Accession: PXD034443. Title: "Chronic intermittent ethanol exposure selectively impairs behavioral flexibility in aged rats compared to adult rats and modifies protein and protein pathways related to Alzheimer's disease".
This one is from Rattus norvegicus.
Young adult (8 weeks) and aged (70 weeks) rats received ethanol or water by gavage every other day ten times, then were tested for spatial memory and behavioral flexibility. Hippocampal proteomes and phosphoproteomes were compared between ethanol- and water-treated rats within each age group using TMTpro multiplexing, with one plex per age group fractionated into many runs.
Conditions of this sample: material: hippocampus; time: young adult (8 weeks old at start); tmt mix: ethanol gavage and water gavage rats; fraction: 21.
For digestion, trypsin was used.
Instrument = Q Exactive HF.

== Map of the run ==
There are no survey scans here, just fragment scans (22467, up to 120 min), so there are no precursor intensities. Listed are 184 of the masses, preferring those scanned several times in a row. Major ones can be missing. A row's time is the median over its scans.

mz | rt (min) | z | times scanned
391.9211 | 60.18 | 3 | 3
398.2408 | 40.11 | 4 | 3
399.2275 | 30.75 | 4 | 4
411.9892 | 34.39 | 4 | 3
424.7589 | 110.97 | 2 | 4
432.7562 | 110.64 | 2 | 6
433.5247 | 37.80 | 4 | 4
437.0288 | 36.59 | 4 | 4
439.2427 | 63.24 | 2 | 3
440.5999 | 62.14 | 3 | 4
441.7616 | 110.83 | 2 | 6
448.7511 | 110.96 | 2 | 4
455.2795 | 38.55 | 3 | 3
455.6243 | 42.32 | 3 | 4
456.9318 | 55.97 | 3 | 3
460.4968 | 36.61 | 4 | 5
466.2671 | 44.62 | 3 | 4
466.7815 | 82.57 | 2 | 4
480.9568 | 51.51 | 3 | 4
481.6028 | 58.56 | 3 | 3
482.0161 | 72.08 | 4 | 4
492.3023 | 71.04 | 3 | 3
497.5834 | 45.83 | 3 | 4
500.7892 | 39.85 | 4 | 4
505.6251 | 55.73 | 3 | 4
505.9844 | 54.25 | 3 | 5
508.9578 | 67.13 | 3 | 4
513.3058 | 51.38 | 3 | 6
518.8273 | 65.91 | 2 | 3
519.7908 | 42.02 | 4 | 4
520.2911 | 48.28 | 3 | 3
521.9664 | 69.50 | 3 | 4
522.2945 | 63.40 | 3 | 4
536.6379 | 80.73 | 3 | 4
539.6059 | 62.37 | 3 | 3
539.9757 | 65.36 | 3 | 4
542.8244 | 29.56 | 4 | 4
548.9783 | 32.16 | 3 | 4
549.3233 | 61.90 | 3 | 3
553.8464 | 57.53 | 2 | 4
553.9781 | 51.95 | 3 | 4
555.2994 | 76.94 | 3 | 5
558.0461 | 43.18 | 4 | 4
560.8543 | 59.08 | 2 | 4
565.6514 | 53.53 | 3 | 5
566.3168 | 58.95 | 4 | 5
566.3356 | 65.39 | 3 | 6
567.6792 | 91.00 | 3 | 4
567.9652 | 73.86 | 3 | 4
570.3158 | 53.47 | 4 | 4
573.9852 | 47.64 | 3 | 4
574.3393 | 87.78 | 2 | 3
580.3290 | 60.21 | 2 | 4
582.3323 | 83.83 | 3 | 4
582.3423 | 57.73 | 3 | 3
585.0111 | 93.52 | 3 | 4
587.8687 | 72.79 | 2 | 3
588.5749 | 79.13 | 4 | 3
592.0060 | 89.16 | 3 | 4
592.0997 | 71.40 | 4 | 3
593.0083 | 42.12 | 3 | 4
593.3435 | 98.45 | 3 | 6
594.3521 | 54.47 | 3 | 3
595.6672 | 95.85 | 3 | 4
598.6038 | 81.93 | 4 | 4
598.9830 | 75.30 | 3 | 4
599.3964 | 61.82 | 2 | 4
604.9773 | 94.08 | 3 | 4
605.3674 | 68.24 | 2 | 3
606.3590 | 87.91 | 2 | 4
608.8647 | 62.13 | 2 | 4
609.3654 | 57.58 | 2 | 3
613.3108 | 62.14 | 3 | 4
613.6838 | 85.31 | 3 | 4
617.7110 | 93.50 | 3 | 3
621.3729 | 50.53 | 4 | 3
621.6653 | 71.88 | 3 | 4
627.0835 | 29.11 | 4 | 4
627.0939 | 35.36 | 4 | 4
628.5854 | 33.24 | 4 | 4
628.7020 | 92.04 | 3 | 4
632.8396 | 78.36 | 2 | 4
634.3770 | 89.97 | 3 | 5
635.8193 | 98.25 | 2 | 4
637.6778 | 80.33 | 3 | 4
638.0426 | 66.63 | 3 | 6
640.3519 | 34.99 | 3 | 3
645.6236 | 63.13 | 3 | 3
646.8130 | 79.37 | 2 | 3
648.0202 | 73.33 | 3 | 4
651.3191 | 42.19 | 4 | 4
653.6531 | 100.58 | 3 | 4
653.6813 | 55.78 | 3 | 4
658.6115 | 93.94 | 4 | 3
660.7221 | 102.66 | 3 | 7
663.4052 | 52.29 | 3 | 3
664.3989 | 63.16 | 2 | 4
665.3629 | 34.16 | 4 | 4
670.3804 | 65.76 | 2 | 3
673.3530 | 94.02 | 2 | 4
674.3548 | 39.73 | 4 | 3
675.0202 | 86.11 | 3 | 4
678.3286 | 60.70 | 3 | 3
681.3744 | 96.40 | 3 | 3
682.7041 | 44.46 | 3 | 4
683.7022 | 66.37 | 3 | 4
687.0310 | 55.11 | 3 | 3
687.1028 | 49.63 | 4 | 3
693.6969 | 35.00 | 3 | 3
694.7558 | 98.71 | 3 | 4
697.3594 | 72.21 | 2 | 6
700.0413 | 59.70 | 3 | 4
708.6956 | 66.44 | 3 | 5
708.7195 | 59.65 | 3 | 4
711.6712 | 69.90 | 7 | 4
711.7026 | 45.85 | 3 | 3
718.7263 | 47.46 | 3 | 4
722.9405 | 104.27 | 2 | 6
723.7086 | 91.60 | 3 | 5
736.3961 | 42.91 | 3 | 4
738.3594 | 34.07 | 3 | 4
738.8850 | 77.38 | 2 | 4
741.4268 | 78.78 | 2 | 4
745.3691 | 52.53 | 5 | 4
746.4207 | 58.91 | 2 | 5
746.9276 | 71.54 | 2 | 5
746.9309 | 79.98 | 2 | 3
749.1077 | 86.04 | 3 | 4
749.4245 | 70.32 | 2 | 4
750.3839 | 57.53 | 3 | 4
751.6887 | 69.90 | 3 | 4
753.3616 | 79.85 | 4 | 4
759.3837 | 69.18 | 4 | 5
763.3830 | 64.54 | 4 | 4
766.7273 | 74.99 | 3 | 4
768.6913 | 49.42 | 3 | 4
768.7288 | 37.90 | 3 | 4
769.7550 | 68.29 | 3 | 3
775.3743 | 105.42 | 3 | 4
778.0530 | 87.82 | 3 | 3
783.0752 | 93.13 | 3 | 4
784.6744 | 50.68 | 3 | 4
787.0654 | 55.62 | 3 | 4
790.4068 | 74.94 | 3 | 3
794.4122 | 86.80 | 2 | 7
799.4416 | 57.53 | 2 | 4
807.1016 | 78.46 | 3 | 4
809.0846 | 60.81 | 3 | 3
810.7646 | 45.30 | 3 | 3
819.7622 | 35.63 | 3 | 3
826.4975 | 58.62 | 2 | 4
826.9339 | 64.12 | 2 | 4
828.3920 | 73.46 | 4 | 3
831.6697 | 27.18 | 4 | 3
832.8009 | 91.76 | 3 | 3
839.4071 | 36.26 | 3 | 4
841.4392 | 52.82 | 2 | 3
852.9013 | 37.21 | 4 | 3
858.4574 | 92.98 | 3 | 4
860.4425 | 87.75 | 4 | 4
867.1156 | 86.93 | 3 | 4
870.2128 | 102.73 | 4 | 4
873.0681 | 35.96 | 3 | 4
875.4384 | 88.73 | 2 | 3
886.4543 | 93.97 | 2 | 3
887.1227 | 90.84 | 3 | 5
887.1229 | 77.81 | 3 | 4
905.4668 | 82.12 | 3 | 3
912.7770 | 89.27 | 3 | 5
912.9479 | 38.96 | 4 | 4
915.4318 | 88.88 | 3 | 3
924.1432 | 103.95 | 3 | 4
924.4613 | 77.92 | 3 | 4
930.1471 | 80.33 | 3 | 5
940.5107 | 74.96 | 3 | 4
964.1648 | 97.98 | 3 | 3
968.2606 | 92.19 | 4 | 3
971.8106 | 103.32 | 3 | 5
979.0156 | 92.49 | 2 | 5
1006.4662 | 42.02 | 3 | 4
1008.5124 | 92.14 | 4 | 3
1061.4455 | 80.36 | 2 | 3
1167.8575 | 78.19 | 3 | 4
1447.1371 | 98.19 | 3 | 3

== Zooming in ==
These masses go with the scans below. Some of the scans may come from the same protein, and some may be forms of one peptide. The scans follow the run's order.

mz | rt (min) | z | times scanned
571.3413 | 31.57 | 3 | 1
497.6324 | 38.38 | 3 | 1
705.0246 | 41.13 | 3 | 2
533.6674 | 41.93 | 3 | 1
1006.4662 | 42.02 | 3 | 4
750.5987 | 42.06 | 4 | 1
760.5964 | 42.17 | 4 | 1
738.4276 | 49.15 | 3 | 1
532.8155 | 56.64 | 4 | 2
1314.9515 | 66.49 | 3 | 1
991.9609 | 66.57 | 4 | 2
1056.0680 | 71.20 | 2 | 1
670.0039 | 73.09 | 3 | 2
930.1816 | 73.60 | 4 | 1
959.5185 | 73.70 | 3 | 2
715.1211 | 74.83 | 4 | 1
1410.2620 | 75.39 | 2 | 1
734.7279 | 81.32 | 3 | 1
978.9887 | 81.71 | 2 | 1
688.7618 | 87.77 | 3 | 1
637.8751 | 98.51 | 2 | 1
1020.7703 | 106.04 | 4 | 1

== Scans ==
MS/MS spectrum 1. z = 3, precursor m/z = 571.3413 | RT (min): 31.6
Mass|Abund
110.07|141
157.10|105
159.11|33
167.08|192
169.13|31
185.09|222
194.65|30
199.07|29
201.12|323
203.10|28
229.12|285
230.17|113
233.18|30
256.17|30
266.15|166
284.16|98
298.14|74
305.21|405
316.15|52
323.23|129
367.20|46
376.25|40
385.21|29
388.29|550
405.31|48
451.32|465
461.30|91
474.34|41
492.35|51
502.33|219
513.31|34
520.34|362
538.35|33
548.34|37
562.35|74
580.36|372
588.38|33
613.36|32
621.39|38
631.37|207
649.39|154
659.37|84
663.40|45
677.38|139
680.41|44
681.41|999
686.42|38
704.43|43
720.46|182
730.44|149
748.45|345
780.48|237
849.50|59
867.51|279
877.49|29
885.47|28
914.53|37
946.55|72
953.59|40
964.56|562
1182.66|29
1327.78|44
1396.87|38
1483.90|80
Sequence: VESK[TMTpro]PSVTEK[TMTpro] [very high]
Source protein: Microtubule-associated protein 1B (Map1b, P15205)
Assigned peaks: 157.10 (PS-CO internal), 167.08 (PS-H2O internal), 185.09 (PS internal), 201.12 (a2), 229.12 (b2), 266.15 (PSV-H2O internal), 284.16 (PSV internal), 298.14 (b3-H2O), 305.21 (tag ion), 316.15 (b3), 385.21 (PSVT internal), 451.32 (y1), 492.35 (SK[TMTpro]-CO internal), 502.33 (SK[TMTpro]-H2O internal), 520.34 (SK[TMTpro] internal), 562.35 (y2-H2O), 580.36 (y2), 631.37 (ESK[TMTpro]-H2O internal), 649.39 (ESK[TMTpro] internal), 663.40 (y3-H2O), 681.41 (y3), 704.43 (SK[TMTpro]PS internal), 720.46 (a4), 730.44 (b4-H2O), 748.45 (b4), 780.48 (y4), 849.50 (y5-H2O), 867.51 (y5), 914.53 (b6-H2O), 946.55 (y6-H2O), 964.56 (y6), 1396.87 (y7), 1483.90 (y8)

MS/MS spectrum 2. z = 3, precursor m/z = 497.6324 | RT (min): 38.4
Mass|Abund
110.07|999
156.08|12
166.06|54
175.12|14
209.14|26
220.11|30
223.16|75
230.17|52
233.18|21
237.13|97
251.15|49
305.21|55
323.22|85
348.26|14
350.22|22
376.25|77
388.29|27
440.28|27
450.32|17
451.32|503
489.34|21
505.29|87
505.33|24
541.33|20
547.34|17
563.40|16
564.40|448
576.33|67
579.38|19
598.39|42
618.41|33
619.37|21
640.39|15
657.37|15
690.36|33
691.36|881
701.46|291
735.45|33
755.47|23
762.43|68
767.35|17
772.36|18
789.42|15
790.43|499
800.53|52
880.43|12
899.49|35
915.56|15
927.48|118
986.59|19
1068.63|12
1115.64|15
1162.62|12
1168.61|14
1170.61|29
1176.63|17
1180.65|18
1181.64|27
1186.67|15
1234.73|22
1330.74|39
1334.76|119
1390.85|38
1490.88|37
Sequence: [TMTpro]-AEADVHIK[TMTpro] [very high]
Source protein: Microtubule-associated protein 1B (Map1b, P15205)
Assigned peaks: 110.07 (immonium H), 209.14 (VH-CO internal), 223.16 (HI-CO internal), 237.13 (VH internal), 251.15 (HI internal), 305.21 (tag ion), 348.26 (a1), 350.22 (VHI internal), 376.25 (b1), 451.32 (y1), 505.29 (b2), 564.40 (y2), 576.33 (b3), 691.36 (b4), 701.46 (y3), 762.43 (a5), 790.43 (b5), 800.53 (y4), 899.49 (a6), 915.56 (y5), 927.48 (b6), 986.59 (y6), 1115.64 (y7), 1490.88 (precursor)

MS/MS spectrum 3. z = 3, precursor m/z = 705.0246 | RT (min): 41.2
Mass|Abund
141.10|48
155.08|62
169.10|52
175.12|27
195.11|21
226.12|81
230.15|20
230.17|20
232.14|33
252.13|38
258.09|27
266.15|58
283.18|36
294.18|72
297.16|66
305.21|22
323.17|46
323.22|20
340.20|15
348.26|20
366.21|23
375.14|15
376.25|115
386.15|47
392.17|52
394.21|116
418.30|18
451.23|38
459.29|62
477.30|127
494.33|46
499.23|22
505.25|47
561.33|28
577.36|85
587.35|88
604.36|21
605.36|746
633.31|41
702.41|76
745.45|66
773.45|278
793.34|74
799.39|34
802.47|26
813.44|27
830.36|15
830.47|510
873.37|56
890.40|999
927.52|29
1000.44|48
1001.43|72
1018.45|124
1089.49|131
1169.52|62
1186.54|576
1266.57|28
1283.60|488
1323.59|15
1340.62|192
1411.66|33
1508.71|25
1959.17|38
Sequence: [TMTpro]-ATQPAGPPAQPC[Carbamidomethyl]QLC[Carbamidomethyl]GR [very high]
Source protein: Zinc finger protein 428 (Zfp428, D4A7Q6)
Assigned peaks: 141.10 (PA-CO internal), 155.08 (GP internal), 169.10 (PA internal), 175.12 (y1), 195.11 (PP internal), 226.12 (QP internal), 232.14 (y2), 252.13 (GPP internal), 258.09 (PC[Carbamidomethyl] internal), 266.15 (PPA internal), 297.16 (QPA internal), 305.21 (tag ion), 323.17 (PAGP internal), 348.26 (a1), 375.14 (y3-NH3), 376.25 (b1), 386.15 (QPC[Carbamidomethyl] internal), 392.17 (y3), 394.21 (PPAQ internal), 459.29 (b2-H2O), 477.30 (b2), 499.23 (PC[Carbamidomethyl]QL internal), 505.25 (y4), 577.36 (a3), 587.35 (b3-H2O), 605.36 (b3), 633.31 (y5), 702.41 (b4), 745.45 (a5), 773.45 (b5), 793.34 (y6), 802.47 (a6), 813.44 (b6-NH3), 830.47 (b6), 873.37 (y7-NH3), 890.40 (y7), 927.52 (b7), 1001.43 (y8-NH3), 1018.45 (y8), 1089.49 (y9), 1169.52 (y10-NH3), 1186.54 (y10), 1266.57 (y11-NH3), 1283.60 (y11), 1323.59 (y12-NH3), 1340.62 (y12), 1411.66 (y13), 1508.71 (y14)

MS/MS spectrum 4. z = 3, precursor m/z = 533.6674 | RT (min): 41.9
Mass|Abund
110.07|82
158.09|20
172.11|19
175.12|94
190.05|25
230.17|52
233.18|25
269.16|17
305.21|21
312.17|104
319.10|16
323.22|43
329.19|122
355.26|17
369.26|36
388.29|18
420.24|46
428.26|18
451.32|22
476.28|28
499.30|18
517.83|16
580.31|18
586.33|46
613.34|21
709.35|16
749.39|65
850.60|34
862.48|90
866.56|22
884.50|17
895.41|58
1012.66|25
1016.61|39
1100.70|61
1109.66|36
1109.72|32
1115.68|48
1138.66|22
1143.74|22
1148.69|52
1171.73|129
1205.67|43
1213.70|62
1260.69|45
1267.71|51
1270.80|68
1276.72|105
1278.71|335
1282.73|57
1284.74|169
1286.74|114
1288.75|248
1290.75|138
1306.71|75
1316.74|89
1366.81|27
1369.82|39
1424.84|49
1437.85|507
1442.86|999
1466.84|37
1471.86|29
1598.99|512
Sequence: [TMTpro]-K[TMTpro]LYSAVPGR [very high]
Source protein: SH3 and multiple ankyrin repeat domains protein 2 (Shank2, Q9QX74) (or a close relative)
Assigned peaks: 158.09 (y1-NH3), 175.12 (y1), 305.21 (tag ion), 312.17 (y3-NH3), 329.19 (y3), 369.26 (b1++), 428.26 (y4), 499.30 (y5), 586.33 (y6), 749.39 (y7), 850.60 (b2), 862.48 (y8), 1100.70 (b4), 1143.74 (a5), 1171.73 (b5), 1270.80 (b6), 1598.99 (precursor)

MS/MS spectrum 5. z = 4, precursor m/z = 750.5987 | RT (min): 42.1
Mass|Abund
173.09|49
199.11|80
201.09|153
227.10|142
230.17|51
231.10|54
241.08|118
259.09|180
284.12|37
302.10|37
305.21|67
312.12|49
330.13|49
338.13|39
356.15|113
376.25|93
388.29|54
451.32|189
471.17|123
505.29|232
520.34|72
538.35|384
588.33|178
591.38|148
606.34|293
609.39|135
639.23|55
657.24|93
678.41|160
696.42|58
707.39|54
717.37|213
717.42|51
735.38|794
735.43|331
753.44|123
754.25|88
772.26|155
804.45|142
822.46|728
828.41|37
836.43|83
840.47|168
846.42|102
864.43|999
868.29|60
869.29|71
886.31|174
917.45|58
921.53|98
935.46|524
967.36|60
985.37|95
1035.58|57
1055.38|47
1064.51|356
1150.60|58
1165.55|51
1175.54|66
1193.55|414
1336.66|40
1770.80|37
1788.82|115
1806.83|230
Sequence: unidentified

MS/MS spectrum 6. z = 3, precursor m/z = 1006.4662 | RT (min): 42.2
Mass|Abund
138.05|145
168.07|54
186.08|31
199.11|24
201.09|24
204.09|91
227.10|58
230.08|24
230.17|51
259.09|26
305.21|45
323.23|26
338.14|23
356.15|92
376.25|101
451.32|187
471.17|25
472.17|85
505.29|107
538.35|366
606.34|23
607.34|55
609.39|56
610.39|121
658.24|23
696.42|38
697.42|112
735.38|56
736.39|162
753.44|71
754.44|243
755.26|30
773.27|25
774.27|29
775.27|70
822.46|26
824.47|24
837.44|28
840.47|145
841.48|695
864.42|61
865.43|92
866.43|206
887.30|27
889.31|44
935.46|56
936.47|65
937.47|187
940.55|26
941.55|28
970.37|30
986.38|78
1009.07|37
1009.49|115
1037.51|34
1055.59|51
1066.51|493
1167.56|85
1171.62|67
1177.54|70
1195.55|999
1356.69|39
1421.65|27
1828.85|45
Sequence: [TMTpro]-AETEEAEEPEEDGEDNVSGSASK[TMTpro] [very high]
Source protein: Microtubule-associated protein 1B (Map1b, P15205)
Assigned peaks: 305.21 (tag ion), 376.25 (b1), 451.32 (y1), 505.29 (b2), 538.35 (y2), 606.34 (b3), 609.39 (y3), 696.42 (y4), 735.38 (b4), 753.44 (y5), 822.46 (y6-H2O), 840.47 (y6), 864.42 (b5), 935.46 (b6), 936.47 (b6 13C)

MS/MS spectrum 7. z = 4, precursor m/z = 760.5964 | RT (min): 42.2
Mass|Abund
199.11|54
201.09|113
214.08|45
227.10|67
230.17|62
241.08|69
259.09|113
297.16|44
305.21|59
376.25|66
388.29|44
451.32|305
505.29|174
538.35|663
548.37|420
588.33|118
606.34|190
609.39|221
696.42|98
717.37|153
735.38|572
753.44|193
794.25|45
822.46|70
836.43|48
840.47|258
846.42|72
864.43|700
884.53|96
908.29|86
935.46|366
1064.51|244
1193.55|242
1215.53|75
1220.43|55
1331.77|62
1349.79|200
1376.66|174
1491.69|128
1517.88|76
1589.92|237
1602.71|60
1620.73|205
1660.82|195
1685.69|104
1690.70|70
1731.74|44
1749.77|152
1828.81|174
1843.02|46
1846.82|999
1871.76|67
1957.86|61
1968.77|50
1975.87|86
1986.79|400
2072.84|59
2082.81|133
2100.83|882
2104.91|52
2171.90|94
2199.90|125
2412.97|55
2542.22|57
Sequence: no peptide assigned

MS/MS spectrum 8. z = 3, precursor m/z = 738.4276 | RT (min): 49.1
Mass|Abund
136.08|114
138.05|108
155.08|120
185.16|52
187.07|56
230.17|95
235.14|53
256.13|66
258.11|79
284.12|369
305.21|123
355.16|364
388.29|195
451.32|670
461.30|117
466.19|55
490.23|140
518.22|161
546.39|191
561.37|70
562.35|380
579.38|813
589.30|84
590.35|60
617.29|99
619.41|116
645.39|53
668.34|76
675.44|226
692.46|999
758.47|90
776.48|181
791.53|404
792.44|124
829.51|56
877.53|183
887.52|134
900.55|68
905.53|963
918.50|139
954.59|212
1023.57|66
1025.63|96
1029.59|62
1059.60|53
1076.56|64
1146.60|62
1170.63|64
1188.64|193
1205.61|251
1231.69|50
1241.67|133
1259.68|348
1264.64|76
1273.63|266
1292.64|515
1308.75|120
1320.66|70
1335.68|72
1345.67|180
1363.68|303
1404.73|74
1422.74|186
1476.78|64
Sequence: LK[TMTpro]ETEPGEAYVIQK[TMTpro] [very high]
Source protein: Microtubule-associated protein 1B (Map1b, P15205)
Assigned peaks: 136.08 (immonium Y), 155.08 (PG internal), 187.07 (GE internal), 258.11 (GEA internal), 284.12 (EPG internal), 305.21 (tag ion), 355.16 (PGEA internal), 451.32 (y1), 518.22 (PGEAY internal), 546.39 (b2), 561.37 (y2-H2O), 562.35 (y2-NH3), 579.38 (y2), 617.29 (PGEAYV internal), 675.44 (b3), 692.46 (y3), 758.47 (b4-H2O), 776.48 (b4), 791.53 (y4), 792.44 (K[TMTpro]ETE internal), 877.53 (a5), 887.52 (b5-H2O), 905.53 (b5), 954.59 (y5), 1025.63 (y6), 1059.60 (b7), 1170.63 (b8-H2O), 1188.64 (b8), 1231.69 (a9), 1241.67 (b9-H2O), 1259.68 (b9), 1308.75 (y9), 1404.73 (b10-H2O), 1422.74 (b10)

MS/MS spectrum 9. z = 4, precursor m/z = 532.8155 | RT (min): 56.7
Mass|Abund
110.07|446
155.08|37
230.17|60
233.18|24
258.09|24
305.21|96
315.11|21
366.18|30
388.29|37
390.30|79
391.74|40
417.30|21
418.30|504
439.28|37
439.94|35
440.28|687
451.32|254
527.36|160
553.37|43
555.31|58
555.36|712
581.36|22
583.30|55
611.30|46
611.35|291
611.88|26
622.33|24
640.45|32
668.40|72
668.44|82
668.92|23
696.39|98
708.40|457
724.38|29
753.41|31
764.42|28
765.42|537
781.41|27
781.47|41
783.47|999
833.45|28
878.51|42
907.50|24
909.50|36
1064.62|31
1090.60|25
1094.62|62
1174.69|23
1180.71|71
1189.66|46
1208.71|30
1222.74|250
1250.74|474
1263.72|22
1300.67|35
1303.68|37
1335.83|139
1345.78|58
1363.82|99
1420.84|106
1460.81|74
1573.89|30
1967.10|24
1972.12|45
Sequence: not identified

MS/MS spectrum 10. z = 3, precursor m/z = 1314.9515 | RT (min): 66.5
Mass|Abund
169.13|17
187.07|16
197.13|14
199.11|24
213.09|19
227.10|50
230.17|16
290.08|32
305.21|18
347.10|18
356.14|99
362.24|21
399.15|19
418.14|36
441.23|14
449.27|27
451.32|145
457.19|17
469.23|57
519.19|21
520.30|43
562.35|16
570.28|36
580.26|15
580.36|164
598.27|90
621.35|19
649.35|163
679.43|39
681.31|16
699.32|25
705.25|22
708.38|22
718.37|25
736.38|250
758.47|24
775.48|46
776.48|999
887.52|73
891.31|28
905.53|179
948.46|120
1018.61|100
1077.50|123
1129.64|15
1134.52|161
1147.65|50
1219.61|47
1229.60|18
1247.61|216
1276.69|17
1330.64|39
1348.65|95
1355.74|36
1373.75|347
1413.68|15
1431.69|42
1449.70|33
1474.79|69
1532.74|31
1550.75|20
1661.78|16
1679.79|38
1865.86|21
Sequence: [TMTpro]-GSAESPDEGITTTEGEGEC[Carbamidomethyl]EQTPEELEPVEK[TMTpro] [very high]
Source protein: Microtubule-associated protein 1B (Map1b, P15205)
Assigned peaks: 169.13 (PV-CO internal), 187.07 (EG internal), 197.13 (PV internal), 199.11 (TP internal), 213.09 (PD internal), 227.10 (PE internal), 290.08 (EC[Carbamidomethyl] internal), 305.21 (tag ion), 347.10 (GEC[Carbamidomethyl] internal), 356.14 (PEE internal), 362.24 (b1), 399.15 (PDEG internal), 418.14 (C[Carbamidomethyl]EQ internal), 449.27 (b2), 451.32 (y1), 457.19 (TPEE internal), 469.23 (PEEL internal), 519.19 (C[Carbamidomethyl]EQT internal), 520.30 (b3), 562.35 (y2-H2O), 580.36 (y2), 598.27 (PEELE internal), 621.35 (a4), 649.35 (b4), 679.43 (y3), 708.38 (a5), 718.37 (b5-H2O), 736.38 (b5), 758.47 (y4-H2O), 776.48 (y4), 887.52 (y5-H2O), 905.53 (y5), 948.46 (b7), 1018.61 (y6), 1077.50 (b8), 1129.64 (y7-H2O), 1134.52 (b9), 1147.65 (y7), 1219.61 (a10), 1229.60 (b10-H2O), 1247.61 (b10), 1276.69 (y8), 1330.64 (b11-H2O), 1348.65 (b11), 1355.74 (y9-H2O), 1373.75 (y9), 1431.69 (b12-H2O), 1449.70 (b12), 1474.79 (y10), 1532.74 (b13-H2O), 1550.75 (b13), 1661.78 (b14-H2O), 1679.79 (b14), 1865.86 (b16)

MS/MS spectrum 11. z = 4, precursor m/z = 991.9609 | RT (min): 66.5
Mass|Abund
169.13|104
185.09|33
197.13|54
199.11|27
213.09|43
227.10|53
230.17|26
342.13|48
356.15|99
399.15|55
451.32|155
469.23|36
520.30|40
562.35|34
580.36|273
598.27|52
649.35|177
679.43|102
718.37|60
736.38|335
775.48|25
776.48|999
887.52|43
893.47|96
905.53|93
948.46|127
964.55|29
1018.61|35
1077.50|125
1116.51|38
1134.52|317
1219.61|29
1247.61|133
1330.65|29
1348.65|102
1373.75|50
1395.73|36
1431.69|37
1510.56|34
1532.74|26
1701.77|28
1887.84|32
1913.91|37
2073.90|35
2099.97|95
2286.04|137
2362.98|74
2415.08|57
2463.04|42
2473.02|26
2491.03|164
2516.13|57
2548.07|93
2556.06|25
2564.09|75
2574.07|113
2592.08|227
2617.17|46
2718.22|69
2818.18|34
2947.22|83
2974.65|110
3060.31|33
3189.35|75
Against scan 10, this peptide measures about 21.98 Da heavier. Shared peaks include scan 10's b11, y1, y2, y3, y4, y5, y6 and y9.
Sequence: [TMTpro]-GSAESPDEGITTTEGEGEC[Carbamidomethyl]EQTPEELEPVEK[TMTpro] plus a sodium ion in place of a proton (+21.982 Da), site not determined [high]
Source protein: Microtubule-associated protein 1B (Map1b, P15205)
Assigned peaks: 169.13 (PV-CO internal), 185.09 (SP internal), 197.13 (PV internal), 199.11 (TP internal), 213.09 (PD internal), 227.10 (PE internal), 342.13 (PDE internal), 356.15 (PEE internal), 399.15 (PDEG internal), 451.32 (y1), 469.23 (PEEL internal), 520.30 (b3), 562.35 (y2-H2O), 580.36 (y2), 598.27 (PEELE internal), 649.35 (b4), 679.43 (y3), 718.37 (b5-H2O), 736.38 (b5), 776.48 (y4), 887.52 (y5-H2O), 905.53 (y5), 948.46 (b7), 1018.61 (y6), 1077.50 (b8), 1116.51 (b9-H2O), 1134.52 (b9), 1219.61 (a10), 1247.61 (b10), 1330.65 (b11-H2O), 1348.65 (b11), 1373.75 (y9), 1431.69 (b12-H2O), 1532.74 (b13-H2O), 1913.91 (y13), 2099.97 (y15), 2286.04 (y17), 2362.98 (b20), 2415.08 (y18), 2463.04 (a21), 2473.02 (b21-H2O), 2491.03 (b21), 2516.13 (y19), 2564.09 (a22), 2574.07 (b22-H2O), 2592.08 (b22), 2617.17 (y20), 2718.22 (y21), 2818.18 (b24), 2947.22 (b25), 3060.31 (b26), 3189.35 (b27)

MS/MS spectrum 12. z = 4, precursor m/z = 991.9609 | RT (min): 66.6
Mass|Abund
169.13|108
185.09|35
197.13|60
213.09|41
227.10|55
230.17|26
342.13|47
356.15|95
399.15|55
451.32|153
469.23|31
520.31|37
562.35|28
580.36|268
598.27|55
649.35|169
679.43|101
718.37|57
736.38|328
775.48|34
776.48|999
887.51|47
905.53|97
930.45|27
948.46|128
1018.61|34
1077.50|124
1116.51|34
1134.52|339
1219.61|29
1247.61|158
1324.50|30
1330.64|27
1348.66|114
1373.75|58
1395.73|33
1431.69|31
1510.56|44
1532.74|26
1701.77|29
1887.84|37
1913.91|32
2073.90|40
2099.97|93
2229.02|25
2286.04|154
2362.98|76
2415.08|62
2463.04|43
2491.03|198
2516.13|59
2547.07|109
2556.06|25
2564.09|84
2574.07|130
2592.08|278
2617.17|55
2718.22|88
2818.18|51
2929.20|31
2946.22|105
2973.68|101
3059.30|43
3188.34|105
Same precursor as scan 11 and at about the same time. A modification may sit on another residue here, which would move the fragments between the two sites. Recurring here: that scan's y5, y6, y9, y17, y18, y19, y20 and y21.
Sequence: [TMTpro]-GSAESPDEGITTTEGEGEC[Carbamidomethyl]EQTPEELEPVEK[TMTpro] plus a sodium ion in place of a proton (+21.982 Da), site not determined [high]
Source protein: Microtubule-associated protein 1B (Map1b, P15205)
Assigned peaks: 169.13 (PV-CO internal), 185.09 (SP internal), 197.13 (PV internal), 213.09 (PD internal), 227.10 (PE internal), 342.13 (PDE internal), 356.15 (PEE internal), 399.15 (PDEG internal), 451.32 (y1), 469.23 (PEEL internal), 520.31 (b3), 562.35 (y2-H2O), 580.36 (y2), 598.27 (PEELE internal), 649.35 (b4), 679.43 (y3), 718.37 (b5-H2O), 736.38 (b5), 776.48 (y4), 887.51 (y5-H2O), 905.53 (y5), 930.45 (b7-H2O), 948.46 (b7), 1018.61 (y6), 1077.50 (b8), 1116.51 (b9-H2O), 1134.52 (b9), 1219.61 (a10), 1247.61 (b10), 1330.64 (b11-H2O), 1348.66 (b11), 1373.75 (y9), 1431.69 (b12-H2O), 1532.74 (b13-H2O), 1887.84 (b16), 2073.90 (b18), 2229.02 (y16), 2286.04 (y17), 2362.98 (b20), 2415.08 (y18), 2463.04 (a21), 2491.03 (b21), 2516.13 (y19), 2564.09 (a22), 2574.07 (b22-H2O), 2592.08 (b22), 2617.17 (y20), 2718.22 (y21), 2818.18 (b24), 2929.20 (b25-H2O)

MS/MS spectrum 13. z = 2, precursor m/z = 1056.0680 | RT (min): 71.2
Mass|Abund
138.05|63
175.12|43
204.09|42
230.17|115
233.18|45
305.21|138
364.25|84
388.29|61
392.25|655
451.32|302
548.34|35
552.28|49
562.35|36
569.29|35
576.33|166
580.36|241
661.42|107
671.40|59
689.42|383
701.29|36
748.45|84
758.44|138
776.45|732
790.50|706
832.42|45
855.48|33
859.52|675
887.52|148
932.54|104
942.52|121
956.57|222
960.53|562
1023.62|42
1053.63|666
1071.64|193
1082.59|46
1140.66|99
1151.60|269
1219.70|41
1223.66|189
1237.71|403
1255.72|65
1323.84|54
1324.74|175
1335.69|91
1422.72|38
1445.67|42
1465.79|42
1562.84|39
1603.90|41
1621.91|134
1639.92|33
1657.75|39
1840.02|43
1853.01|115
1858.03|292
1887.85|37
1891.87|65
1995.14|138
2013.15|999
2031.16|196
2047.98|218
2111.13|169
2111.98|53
Sequence: [TMTpro]-SPSLSPSPPS[Phospho]PIEK[TMTpro] [very high]
Source protein: Microtubule-associated protein 1B (Map1b, P15205)
Assigned peaks: 305.21 (tag ion), 364.25 (a1), 392.25 (b1), 451.32 (y1), 548.34 (a3), 562.35 (y2-H2O), 569.29 (PSLSPS internal), 576.33 (b3), 580.36 (y2), 661.42 (a4), 671.40 (b4-H2O), 689.42 (b4), 701.29 (PPS[Phospho]PIE internal), 748.45 (a5), 758.44 (b5-H2O), 776.45 (b5), 790.50 (y4), 855.48 (b6-H2O), 859.52 (y5-H3PO4), 932.54 (a7), 942.52 (b7-H2O), 956.57 (y6-H3PO4), 960.53 (b7), 1053.63 (y7-H3PO4), 1140.66 (y8-H3PO4), 1151.60 (y7), 1223.66 (b10-H3PO4), 1237.71 (y9-H3PO4), 1324.74 (y10-H3PO4), 1335.69 (y9), 1422.72 (y10), 1562.84 (b13-H3PO4), 1621.91 (y13-H3PO4), 2111.13 (precursor)

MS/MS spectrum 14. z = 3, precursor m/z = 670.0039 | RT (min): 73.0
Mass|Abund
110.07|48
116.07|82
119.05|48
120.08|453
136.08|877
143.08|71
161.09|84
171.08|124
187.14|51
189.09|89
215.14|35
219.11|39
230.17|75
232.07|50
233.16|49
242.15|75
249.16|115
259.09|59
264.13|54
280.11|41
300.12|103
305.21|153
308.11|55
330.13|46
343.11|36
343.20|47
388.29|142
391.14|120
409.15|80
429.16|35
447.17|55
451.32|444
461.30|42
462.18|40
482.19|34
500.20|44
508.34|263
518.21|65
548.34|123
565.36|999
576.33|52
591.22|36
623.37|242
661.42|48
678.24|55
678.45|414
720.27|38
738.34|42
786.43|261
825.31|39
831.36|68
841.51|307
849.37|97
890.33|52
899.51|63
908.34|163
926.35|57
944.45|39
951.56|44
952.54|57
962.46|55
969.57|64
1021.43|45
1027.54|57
Sequence: STEEAC[Carbamidomethyl]FTLQYLNK[TMTpro] [very high]
Source protein: Microtubule-associated protein 1B (Map1b, P15205)
Assigned peaks: 120.08 (immonium F), 136.08 (immonium Y), 161.09 (a2), 171.08 (b2-H2O), 187.14 (TL-CO internal), 189.09 (b2), 215.14 (TL internal), 232.07 (AC[Carbamidomethyl] internal), 242.15 (LQ internal), 259.09 (EE internal), 280.11 (C[Carbamidomethyl]F-CO internal), 300.12 (b3-H2O), 305.21 (tag ion), 308.11 (C[Carbamidomethyl]F internal), 330.13 (EEA internal), 343.20 (TLQ internal), 391.14 (C[Carbamidomethyl]FT-H2O internal), 409.15 (C[Carbamidomethyl]FT internal), 429.16 (b4-H2O), 447.17 (b4), 451.32 (y1), 500.20 (b5-H2O), 518.21 (b5), 548.34 (y2-NH3), 565.36 (y2), 661.42 (y3-NH3), 678.24 (b6), 678.45 (y3), 825.31 (b7), 841.51 (y4), 908.34 (b8-H2O), 926.35 (b8), 952.54 (y5-NH3), 969.57 (y5), 1021.43 (b9-H2O)

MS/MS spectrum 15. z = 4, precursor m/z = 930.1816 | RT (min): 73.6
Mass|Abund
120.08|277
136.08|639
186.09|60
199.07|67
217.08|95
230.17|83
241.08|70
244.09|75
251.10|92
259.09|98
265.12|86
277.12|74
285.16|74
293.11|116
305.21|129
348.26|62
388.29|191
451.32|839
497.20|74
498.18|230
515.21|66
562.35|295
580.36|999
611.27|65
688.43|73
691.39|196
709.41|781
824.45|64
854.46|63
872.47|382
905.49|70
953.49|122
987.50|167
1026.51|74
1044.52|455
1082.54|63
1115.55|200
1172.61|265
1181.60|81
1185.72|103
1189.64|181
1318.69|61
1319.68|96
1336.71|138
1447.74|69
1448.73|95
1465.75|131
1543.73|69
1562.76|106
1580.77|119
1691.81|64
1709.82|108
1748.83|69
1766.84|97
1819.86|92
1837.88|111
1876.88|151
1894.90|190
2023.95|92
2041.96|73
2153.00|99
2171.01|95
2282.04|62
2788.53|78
Sequence: QGVDDIEK[TMTpro]FEDEGAGFEESSEAGDYEEK[TMTpro] [very high]
Source protein: Microtubule-associated protein 1B (Map1b, P15205)
Assigned peaks: 120.08 (immonium F), 136.08 (immonium Y), 186.09 (b2), 199.07 (ES-H2O internal), 217.08 (ES internal), 241.08 (EE-H2O internal), 244.09 (AGD internal), 259.09 (EE internal), 265.12 (YE-CO internal), 277.12 (FE internal), 285.16 (b3), 293.11 (YE internal), 305.21 (tag ion), 451.32 (y1), 497.20 (b5-H2O), 498.18 (b5-NH3), 515.21 (b5), 562.35 (y2-H2O), 580.36 (y2), 611.27 (b6-NH3), 691.39 (y3-H2O), 709.41 (y3), 824.45 (K[TMTpro]FED internal), 854.46 (y4-H2O), 872.47 (y4), 987.50 (y5), 1026.51 (y6-H2O), 1044.52 (y6), 1115.55 (y7), 1172.61 (b8-NH3), 1189.64 (b8), 1318.69 (b9-H2O), 1319.68 (b9-NH3), 1336.71 (b9), 1447.74 (b10-H2O), 1448.73 (b10-NH3), 1465.75 (b10), 1562.76 (b11-H2O), 1580.77 (b11), 1691.81 (b12-H2O), 1709.82 (b12), 1748.83 (b13-H2O), 1766.84 (b13), 1819.86 (b14-H2O), 1837.88 (b14), 1876.88 (b15-H2O), 1894.90 (b15), 2023.95 (b16-H2O), 2041.96 (b16), 2153.00 (b17-H2O), 2171.01 (b17), 2282.04 (b18-H2O)

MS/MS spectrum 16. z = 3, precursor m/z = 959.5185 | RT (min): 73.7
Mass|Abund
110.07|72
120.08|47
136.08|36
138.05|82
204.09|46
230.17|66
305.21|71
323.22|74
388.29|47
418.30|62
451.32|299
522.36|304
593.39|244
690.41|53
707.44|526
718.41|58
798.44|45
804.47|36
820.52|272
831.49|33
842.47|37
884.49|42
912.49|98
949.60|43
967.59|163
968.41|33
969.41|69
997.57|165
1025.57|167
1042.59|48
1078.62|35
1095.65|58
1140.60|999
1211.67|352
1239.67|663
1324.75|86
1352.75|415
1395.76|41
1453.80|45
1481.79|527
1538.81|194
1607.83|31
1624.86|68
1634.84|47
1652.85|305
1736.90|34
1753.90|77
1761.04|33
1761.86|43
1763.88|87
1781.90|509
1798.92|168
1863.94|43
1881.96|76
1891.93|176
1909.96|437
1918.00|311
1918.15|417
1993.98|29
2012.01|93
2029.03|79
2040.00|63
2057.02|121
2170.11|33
Sequence: [TMTpro]-LGEH[Carbamidomethyl]NIDVLEGNEQFINAAK[TMTpro] [moderate]
Source protein: Trypsin (P00761, Sus scrofa), a common contaminant, if the peptide is right
Assigned peaks: 110.07 (immonium H), 120.08 (immonium F), 305.21 (tag ion), 418.30 (b1), 451.32 (y1), 522.36 (y2), 593.39 (y3), 690.41 (y4-NH3), 707.44 (y4), 798.44 (b4), 820.52 (y5), 884.49 (a5), 912.49 (b5), 967.59 (y6), 997.57 (a6), 1025.57 (b6), 1078.62 (y7-NH3), 1095.65 (y7), 1140.60 (b7), 1211.67 (a8), 1239.67 (b8), 1324.75 (a9), 1352.75 (b9), 1395.76 (y10), 1453.80 (a10), 1481.79 (b10), 1538.81 (b11), 1624.86 (a12), 1634.84 (b12-H2O), 1652.85 (b12), 1753.90 (a13), 1763.88 (b13-H2O), 1781.90 (b13), 1881.96 (a14), 1891.93 (b14-H2O), 1909.96 (b14), 2029.03 (a15), 2040.00 (b15-NH3), 2057.02 (b15), 2170.11 (b16)

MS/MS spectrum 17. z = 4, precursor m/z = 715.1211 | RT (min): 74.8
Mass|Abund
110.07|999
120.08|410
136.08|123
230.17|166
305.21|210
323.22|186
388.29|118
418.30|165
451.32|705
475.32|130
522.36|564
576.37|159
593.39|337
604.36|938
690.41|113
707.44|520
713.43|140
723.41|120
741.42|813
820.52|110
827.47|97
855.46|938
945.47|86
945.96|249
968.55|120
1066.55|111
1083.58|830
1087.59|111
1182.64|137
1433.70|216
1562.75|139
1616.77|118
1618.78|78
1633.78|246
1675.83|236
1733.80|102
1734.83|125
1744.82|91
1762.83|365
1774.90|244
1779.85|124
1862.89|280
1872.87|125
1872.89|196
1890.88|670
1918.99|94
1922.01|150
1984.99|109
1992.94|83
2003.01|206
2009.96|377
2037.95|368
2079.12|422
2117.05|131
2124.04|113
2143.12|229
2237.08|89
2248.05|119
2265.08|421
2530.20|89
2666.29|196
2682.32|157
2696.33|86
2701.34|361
Sequence: [TMTpro]-LGEHNIDVLEGNEQFINAAK[TMTpro] with a calcium ion in place of two protons (+37.947 Da) (unlocalised) [high]
Source protein: Trypsin (P00761, Sus scrofa), a common contaminant
Assigned peaks: 110.07 (immonium H), 120.08 (immonium F), 305.21 (tag ion), 418.30 (b1), 451.32 (y1), 475.32 (b2), 522.36 (y2), 576.37 (a3), 593.39 (y3), 604.36 (b3), 690.41 (y4-NH3), 707.44 (y4), 713.43 (a4), 723.41 (b4-H2O), 741.42 (b4), 820.52 (y5), 827.47 (a5), 855.46 (b5), 945.47 (y14++), 968.55 (b6), 1066.55 (b7-NH3), 1083.58 (b7), 1182.64 (b8), 1562.75 (y11), 1616.77 (b12-NH3), 1633.78 (b12), 1675.83 (y12), 1734.83 (a13), 1744.82 (b13-H2O), 1762.83 (b13), 1774.90 (y13), 1862.89 (a14), 1872.87 (b14-H2O), 1872.89 (y14-NH3), 1890.88 (b14), 1984.99 (y15-H2O), 2003.01 (y15), 2009.96 (a15), 2037.95 (b15), 2117.05 (y16), 2237.08 (y17-NH3), 2248.05 (b17-NH3), 2265.08 (b17)

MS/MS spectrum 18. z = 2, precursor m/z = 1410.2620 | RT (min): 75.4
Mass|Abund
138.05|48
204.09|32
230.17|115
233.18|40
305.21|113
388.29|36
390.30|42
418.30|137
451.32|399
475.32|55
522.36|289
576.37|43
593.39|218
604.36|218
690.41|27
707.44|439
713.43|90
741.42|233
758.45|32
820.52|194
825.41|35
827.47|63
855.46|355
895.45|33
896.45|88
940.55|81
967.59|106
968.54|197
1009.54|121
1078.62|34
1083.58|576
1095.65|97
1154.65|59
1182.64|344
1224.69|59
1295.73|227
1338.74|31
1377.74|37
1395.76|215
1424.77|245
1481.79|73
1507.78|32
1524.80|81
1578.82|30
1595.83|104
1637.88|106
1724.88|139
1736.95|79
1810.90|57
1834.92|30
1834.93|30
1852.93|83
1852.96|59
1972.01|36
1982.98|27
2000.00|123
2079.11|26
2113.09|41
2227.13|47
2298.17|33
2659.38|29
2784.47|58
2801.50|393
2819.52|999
Compared with scan 17, this peptide measures about 37.95 Da lighter. Shared peaks include scan 17's b6, b7, b8, y1, y2, y3, y4 and y5. Moved by the same mass: that scan's b12 to 1595.83, b13 to 1724.88, b14 to 1852.93, b15 to 2000.00, b17 to 2227.13.
Sequence: [TMTpro]-LGEHNIDVLEGNEQFINAAK[TMTpro] [very high]
Source protein: Trypsin (P00761, Sus scrofa), a common contaminant
Assigned peaks: 305.21 (tag ion), 390.30 (a1), 418.30 (b1), 451.32 (y1), 475.32 (b2), 522.36 (y2), 576.37 (a3), 593.39 (y3), 604.36 (b3), 690.41 (y4-NH3), 707.44 (y4), 713.43 (a4), 741.42 (b4), 820.52 (y5), 827.47 (a5), 855.46 (b5), 940.55 (a6), 967.59 (y6), 968.54 (b6), 1078.62 (y7-NH3), 1083.58 (b7), 1095.65 (y7), 1154.65 (a8), 1182.64 (b8), 1224.69 (y8), 1295.73 (b9), 1338.74 (y9), 1377.74 (y10-H2O), 1395.76 (y10), 1424.77 (b10), 1481.79 (b11), 1507.78 (y11-NH3), 1524.80 (y11), 1595.83 (b12), 1637.88 (y12), 1724.88 (b13), 1736.95 (y13), 1834.93 (b14-H2O), 1852.93 (b14), 1972.01 (a15), 1982.98 (b15-NH3), 2000.00 (b15), 2079.11 (y16), 2113.09 (b16), 2227.13 (b17), 2298.17 (b18), 2819.52 (precursor)

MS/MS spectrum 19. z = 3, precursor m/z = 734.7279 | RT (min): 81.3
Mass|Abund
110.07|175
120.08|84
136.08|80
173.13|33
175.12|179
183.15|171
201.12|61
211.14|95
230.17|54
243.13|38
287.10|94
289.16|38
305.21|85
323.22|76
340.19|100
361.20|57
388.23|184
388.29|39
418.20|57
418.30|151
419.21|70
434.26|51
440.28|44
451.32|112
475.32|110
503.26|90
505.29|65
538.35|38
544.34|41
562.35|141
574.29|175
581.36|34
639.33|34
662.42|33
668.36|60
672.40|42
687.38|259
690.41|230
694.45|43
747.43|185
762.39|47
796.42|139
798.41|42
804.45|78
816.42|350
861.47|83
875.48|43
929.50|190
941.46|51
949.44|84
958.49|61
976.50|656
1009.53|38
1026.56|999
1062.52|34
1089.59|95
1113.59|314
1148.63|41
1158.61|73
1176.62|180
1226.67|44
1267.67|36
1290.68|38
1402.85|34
Sequence: [TMTpro]-LGSQGGGDLSPLELADVNR [very high]
Source protein: Protein FAM234B (Fam234b, D3ZWJ9)
Assigned peaks: 173.13 (LS-CO internal), 175.12 (y1), 183.15 (PL-CO internal), 201.12 (LS internal), 211.14 (PL internal), 243.13 (LE internal), 287.10 (GGGD internal), 289.16 (y2), 305.21 (tag ion), 340.19 (PLE internal), 388.23 (y3), 418.30 (b1), 475.32 (b2), 503.26 (y4), 544.34 (b3-H2O), 562.35 (b3), 574.29 (y5), 639.33 (PLELAD internal), 662.42 (a4), 672.40 (b4-H2O), 687.38 (y6), 690.41 (b4), 747.43 (b5), 798.41 (y7-H2O), 804.45 (b6), 816.42 (y7), 861.47 (b7), 929.50 (y8), 958.49 (b8-H2O), 976.50 (b8), 1009.53 (y9-NH3), 1026.56 (y9), 1089.59 (b9), 1113.59 (y10), 1148.63 (a10), 1158.61 (b10-H2O), 1176.62 (b10), 1226.67 (y11)

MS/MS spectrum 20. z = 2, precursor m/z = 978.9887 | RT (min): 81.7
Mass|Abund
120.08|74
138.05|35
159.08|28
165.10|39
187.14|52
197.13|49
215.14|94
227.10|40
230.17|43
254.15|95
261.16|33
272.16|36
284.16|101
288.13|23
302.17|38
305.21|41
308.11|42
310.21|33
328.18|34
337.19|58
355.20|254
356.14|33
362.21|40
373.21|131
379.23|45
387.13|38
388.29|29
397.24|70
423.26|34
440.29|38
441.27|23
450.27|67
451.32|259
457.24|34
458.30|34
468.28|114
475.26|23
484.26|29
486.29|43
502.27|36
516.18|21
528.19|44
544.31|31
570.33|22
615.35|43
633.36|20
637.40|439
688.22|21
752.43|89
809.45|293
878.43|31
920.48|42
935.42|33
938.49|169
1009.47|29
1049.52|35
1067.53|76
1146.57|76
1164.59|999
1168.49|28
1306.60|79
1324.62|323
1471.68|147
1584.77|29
Sequence: ASLTLFC[Carbamidomethyl]PEEGDWK[TMTpro] [very high]
Source protein: Microtubule-associated protein 1B (Map1b, P15205)
Assigned peaks: 120.08 (immonium F), 159.08 (b2), 187.14 (LT-CO internal), 197.13 (LT-H2O internal), 215.14 (LT internal), 227.10 (PE internal), 254.15 (b3-H2O), 261.16 (LF internal), 272.16 (b3), 284.16 (SLT-H2O internal), 302.17 (SLT internal), 305.21 (tag ion), 308.11 (FC[Carbamidomethyl] internal), 355.20 (b4-H2O), 356.14 (PEE internal), 362.21 (TLF internal), 373.21 (b4), 387.13 (C[Carbamidomethyl]PE internal), 451.32 (y1), 458.30 (a5), 468.28 (b5-H2O), 486.29 (b5), 516.18 (C[Carbamidomethyl]PEE internal), 528.19 (PEEGD internal), 615.35 (b6-H2O), 633.36 (b6), 637.40 (y2), 752.43 (y3), 809.45 (y4), 920.48 (y5-H2O), 938.49 (y5), 1049.52 (y6-H2O), 1067.53 (y6), 1146.57 (y7-H2O), 1164.59 (y7), 1306.60 (y8-H2O), 1324.62 (y8), 1471.68 (y9), 1584.77 (y10)

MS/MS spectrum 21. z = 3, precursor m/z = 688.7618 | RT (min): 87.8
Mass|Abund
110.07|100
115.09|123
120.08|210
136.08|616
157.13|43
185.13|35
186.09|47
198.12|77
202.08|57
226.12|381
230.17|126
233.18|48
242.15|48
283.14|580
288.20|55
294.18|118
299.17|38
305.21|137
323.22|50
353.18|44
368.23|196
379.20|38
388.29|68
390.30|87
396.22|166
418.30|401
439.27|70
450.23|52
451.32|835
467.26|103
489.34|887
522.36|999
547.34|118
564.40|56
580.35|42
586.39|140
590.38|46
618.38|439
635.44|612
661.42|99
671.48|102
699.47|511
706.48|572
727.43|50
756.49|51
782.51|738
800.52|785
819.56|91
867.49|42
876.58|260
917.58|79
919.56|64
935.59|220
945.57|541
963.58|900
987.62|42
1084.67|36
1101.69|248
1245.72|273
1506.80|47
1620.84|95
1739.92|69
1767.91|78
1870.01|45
Sequence: [TMTpro]-LAPITYPQGLALAK[TMTpro] [very high]
Source protein: a variant or close relative of Ras-related C3 botulinum toxin substrate 1 (Rac1, Q6RUV5)
Assigned peaks: 136.08 (immonium Y), 157.13 (LA-CO internal), 185.13 (LA internal), 186.09 (QG internal), 198.12 (PQ-CO internal), 226.12 (PQ internal), 242.15 (GLA internal), 283.14 (PQG internal), 299.17 (QGL internal), 305.21 (tag ion), 390.30 (a1), 396.22 (PQGL internal), 418.30 (b1), 451.32 (y1), 467.26 (PQGLA internal), 489.34 (b2), 522.36 (y2), 586.39 (b3), 635.44 (y3), 671.48 (a4), 699.47 (b4), 706.48 (y4), 782.51 (b5-H2O), 800.52 (b5), 819.56 (y5), 876.58 (y6), 935.59 (a6), 945.57 (b6-H2O), 963.58 (b6), 987.62 (y7-NH3), 1084.67 (y8-NH3), 1101.69 (y8), 1245.72 (b9)

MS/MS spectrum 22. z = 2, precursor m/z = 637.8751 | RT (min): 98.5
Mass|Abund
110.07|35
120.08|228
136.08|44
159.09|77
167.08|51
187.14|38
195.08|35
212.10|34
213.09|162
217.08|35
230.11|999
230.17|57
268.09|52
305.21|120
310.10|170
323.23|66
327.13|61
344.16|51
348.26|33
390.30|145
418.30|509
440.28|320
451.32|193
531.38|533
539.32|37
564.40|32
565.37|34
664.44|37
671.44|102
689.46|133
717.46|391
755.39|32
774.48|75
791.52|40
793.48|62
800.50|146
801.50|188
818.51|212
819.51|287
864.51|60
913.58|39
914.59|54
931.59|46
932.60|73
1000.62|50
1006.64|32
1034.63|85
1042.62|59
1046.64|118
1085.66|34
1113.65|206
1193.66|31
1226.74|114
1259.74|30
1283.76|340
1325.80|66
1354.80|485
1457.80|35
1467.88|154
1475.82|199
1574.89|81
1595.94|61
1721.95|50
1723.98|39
Sequence: [TMTpro]-ILWTLNPN [very high]
Source protein: Protein FAM234B (Fam234b, D3ZWJ9)
Assigned peaks: 159.09 (immonium W), 212.10 (y2-H2O), 213.09 (y2-NH3), 230.11 (y2), 305.21 (tag ion), 327.13 (y3-NH3), 344.16 (y3), 390.30 (a1), 418.30 (b1), 531.38 (b2), 689.46 (a3), 717.46 (b3), 800.50 (b4-H2O), 818.51 (b4), 913.58 (b5-H2O), 931.59 (b5)

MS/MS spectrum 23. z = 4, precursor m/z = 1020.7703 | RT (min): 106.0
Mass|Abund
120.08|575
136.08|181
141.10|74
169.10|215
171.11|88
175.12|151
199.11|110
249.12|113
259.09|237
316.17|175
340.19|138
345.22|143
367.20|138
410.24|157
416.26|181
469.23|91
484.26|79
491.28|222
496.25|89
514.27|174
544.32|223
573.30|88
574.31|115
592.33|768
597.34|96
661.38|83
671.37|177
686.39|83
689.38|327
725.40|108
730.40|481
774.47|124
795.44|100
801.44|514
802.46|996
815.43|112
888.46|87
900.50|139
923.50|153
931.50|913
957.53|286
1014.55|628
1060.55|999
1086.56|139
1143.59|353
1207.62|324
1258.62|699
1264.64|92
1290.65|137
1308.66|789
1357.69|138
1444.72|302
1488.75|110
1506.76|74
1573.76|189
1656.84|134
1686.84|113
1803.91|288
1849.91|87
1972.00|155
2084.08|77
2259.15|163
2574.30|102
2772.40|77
Sequence: [TMTpro]-ADTPIEEFTPTPAFPALQYLESVDEGGVAWQAGLR [very high]
Source protein: SH3 and multiple ankyrin repeat domains protein 2 (Shank2, Q9QX74)
Assigned peaks: 120.08 (immonium F), 136.08 (immonium Y), 141.10 (PA-CO internal), 169.10 (PA internal), 171.11 (VA internal), 175.12 (y1), 199.11 (TP internal), 249.12 (FT internal), 259.09 (EE internal), 316.17 (PAF internal), 340.19 (PIE internal), 345.22 (y3), 367.20 (PTPA internal), 410.24 (PALQ internal), 416.26 (y4), 469.23 (PIEE internal), 484.26 (PAFPA internal), 491.28 (b2), 514.27 (PTPAF internal), 544.32 (y5), 573.30 (PALQY internal), 574.31 (b3-H2O), 592.33 (b3), 597.34 (PAFPAL internal), 661.38 (a4), 671.37 (b4-H2O), 686.39 (PALQYL internal), 689.38 (b4), 730.40 (y6), 774.47 (a5), 801.44 (y7), 802.46 (b5), 900.50 (y8), 931.50 (b6), 957.53 (y9), 1014.55 (y10), 1060.55 (b7), 1143.59 (y11), 1207.62 (b8), 1258.62 (y12), 1290.65 (b9-H2O), 1308.66 (b9), 1357.69 (y13), 1444.72 (y14), 1488.75 (b11-H2O), 1506.76 (b11), 1573.76 (y15), 1656.84 (b13-H2O), 1686.84 (y16), 1803.91 (b14-H2O), 1849.91 (y17), 1972.00 (b16-H2O), 2259.15 (y21), 2574.30 (y24), 2772.40 (y26)

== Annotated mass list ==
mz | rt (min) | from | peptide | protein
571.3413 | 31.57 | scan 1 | VESK[TMTpro]PSVTEK[TMTpro] | Map1b
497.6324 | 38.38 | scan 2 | [TMTpro]-AEADVHIK[TMTpro] | Map1b
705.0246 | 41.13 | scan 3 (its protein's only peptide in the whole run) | [TMTpro]-ATQPAGPPAQPC[Carbamidomethyl]QLC[Carbamidomethyl]GR | Zfp428 (rests on one peptide)
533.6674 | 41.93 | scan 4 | [TMTpro]-K[TMTpro]LYSAVPGR | Shank2 (or a close relative)
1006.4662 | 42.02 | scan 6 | [TMTpro]-AETEEAEEPEEDGEDNVSGSASK[TMTpro] | Map1b
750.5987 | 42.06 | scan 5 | unlabelled | -
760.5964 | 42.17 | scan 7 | unlabelled | -
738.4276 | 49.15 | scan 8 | LK[TMTpro]ETEPGEAYVIQK[TMTpro] | Map1b
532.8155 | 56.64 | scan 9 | unlabelled | -
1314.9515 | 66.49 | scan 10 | [TMTpro]-GSAESPDEGITTTEGEGEC[Carbamidomethyl]EQTPEELEPVEK[TMTpro] | Map1b
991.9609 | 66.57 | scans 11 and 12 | [TMTpro]-GSAESPDEGITTTEGEGEC[Carbamidomethyl]EQTPEELEPVEK[TMTpro] + a sodium ion in place of a proton (+21.982 Da) (site open) | Map1b
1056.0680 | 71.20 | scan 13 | [TMTpro]-SPSLSPSPPS[Phospho]PIEK[TMTpro] | Map1b
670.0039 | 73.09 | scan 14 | STEEAC[Carbamidomethyl]FTLQYLNK[TMTpro] | Map1b
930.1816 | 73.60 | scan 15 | QGVDDIEK[TMTpro]FEDEGAGFEESSEAGDYEEK[TMTpro] | Map1b
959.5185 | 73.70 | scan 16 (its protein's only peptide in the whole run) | [TMTpro]-LGEH[Carbamidomethyl]NIDVLEGNEQFINAAK[TMTpro] (uncertain) | Trypsin (P00761) of Sus scrofa, a contaminant, if the peptide is right (rests on one peptide)
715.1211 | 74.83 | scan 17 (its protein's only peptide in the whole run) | [TMTpro]-LGEHNIDVLEGNEQFINAAK[TMTpro] and a calcium ion in place of two protons (+37.947 Da), position not fixed by the fragments | Trypsin (P00761) of Sus scrofa, a contaminant (rests on one peptide)
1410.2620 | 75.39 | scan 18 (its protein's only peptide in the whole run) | [TMTpro]-LGEHNIDVLEGNEQFINAAK[TMTpro] | Trypsin (P00761) of Sus scrofa, a contaminant (rests on one peptide)
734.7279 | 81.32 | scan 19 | [TMTpro]-LGSQGGGDLSPLELADVNR | Fam234b
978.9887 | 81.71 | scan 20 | ASLTLFC[Carbamidomethyl]PEEGDWK[TMTpro] | Map1b
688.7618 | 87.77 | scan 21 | [TMTpro]-LAPITYPQGLALAK[TMTpro] | a variant or close relative of Rac1
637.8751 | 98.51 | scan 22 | [TMTpro]-ILWTLNPN | Fam234b
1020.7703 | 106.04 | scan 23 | [TMTpro]-ADTPIEEFTPTPAFPALQYLESVDEGGVAWQAGLR | Shank2

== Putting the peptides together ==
- Scans 1, 2, 6, 8, 10, 11, 12, 13, 14, 15 and 20: 9 peptides of Microtubule-associated protein 1B (Map1b, P15205). These scans cover residues 184-197, 377-390, 596-605, 860-873, 880-961, 973-980 and 1248-1261 of its 2461 residues.
- Scans 4 and 23: 2 peptides of SH3 and multiple ankyrin repeat domains protein 2 (Shank2, Q9QX74). These scans cover residues 143-151 and 268-302 of its 1474 residues. 1 of the peptides could also come from a close relative.
- Scans 19 and 22: 2 peptides of Protein FAM234B (Fam234b, D3ZWJ9). These scans cover residues 141-159 and 245-252 of its 624 residues.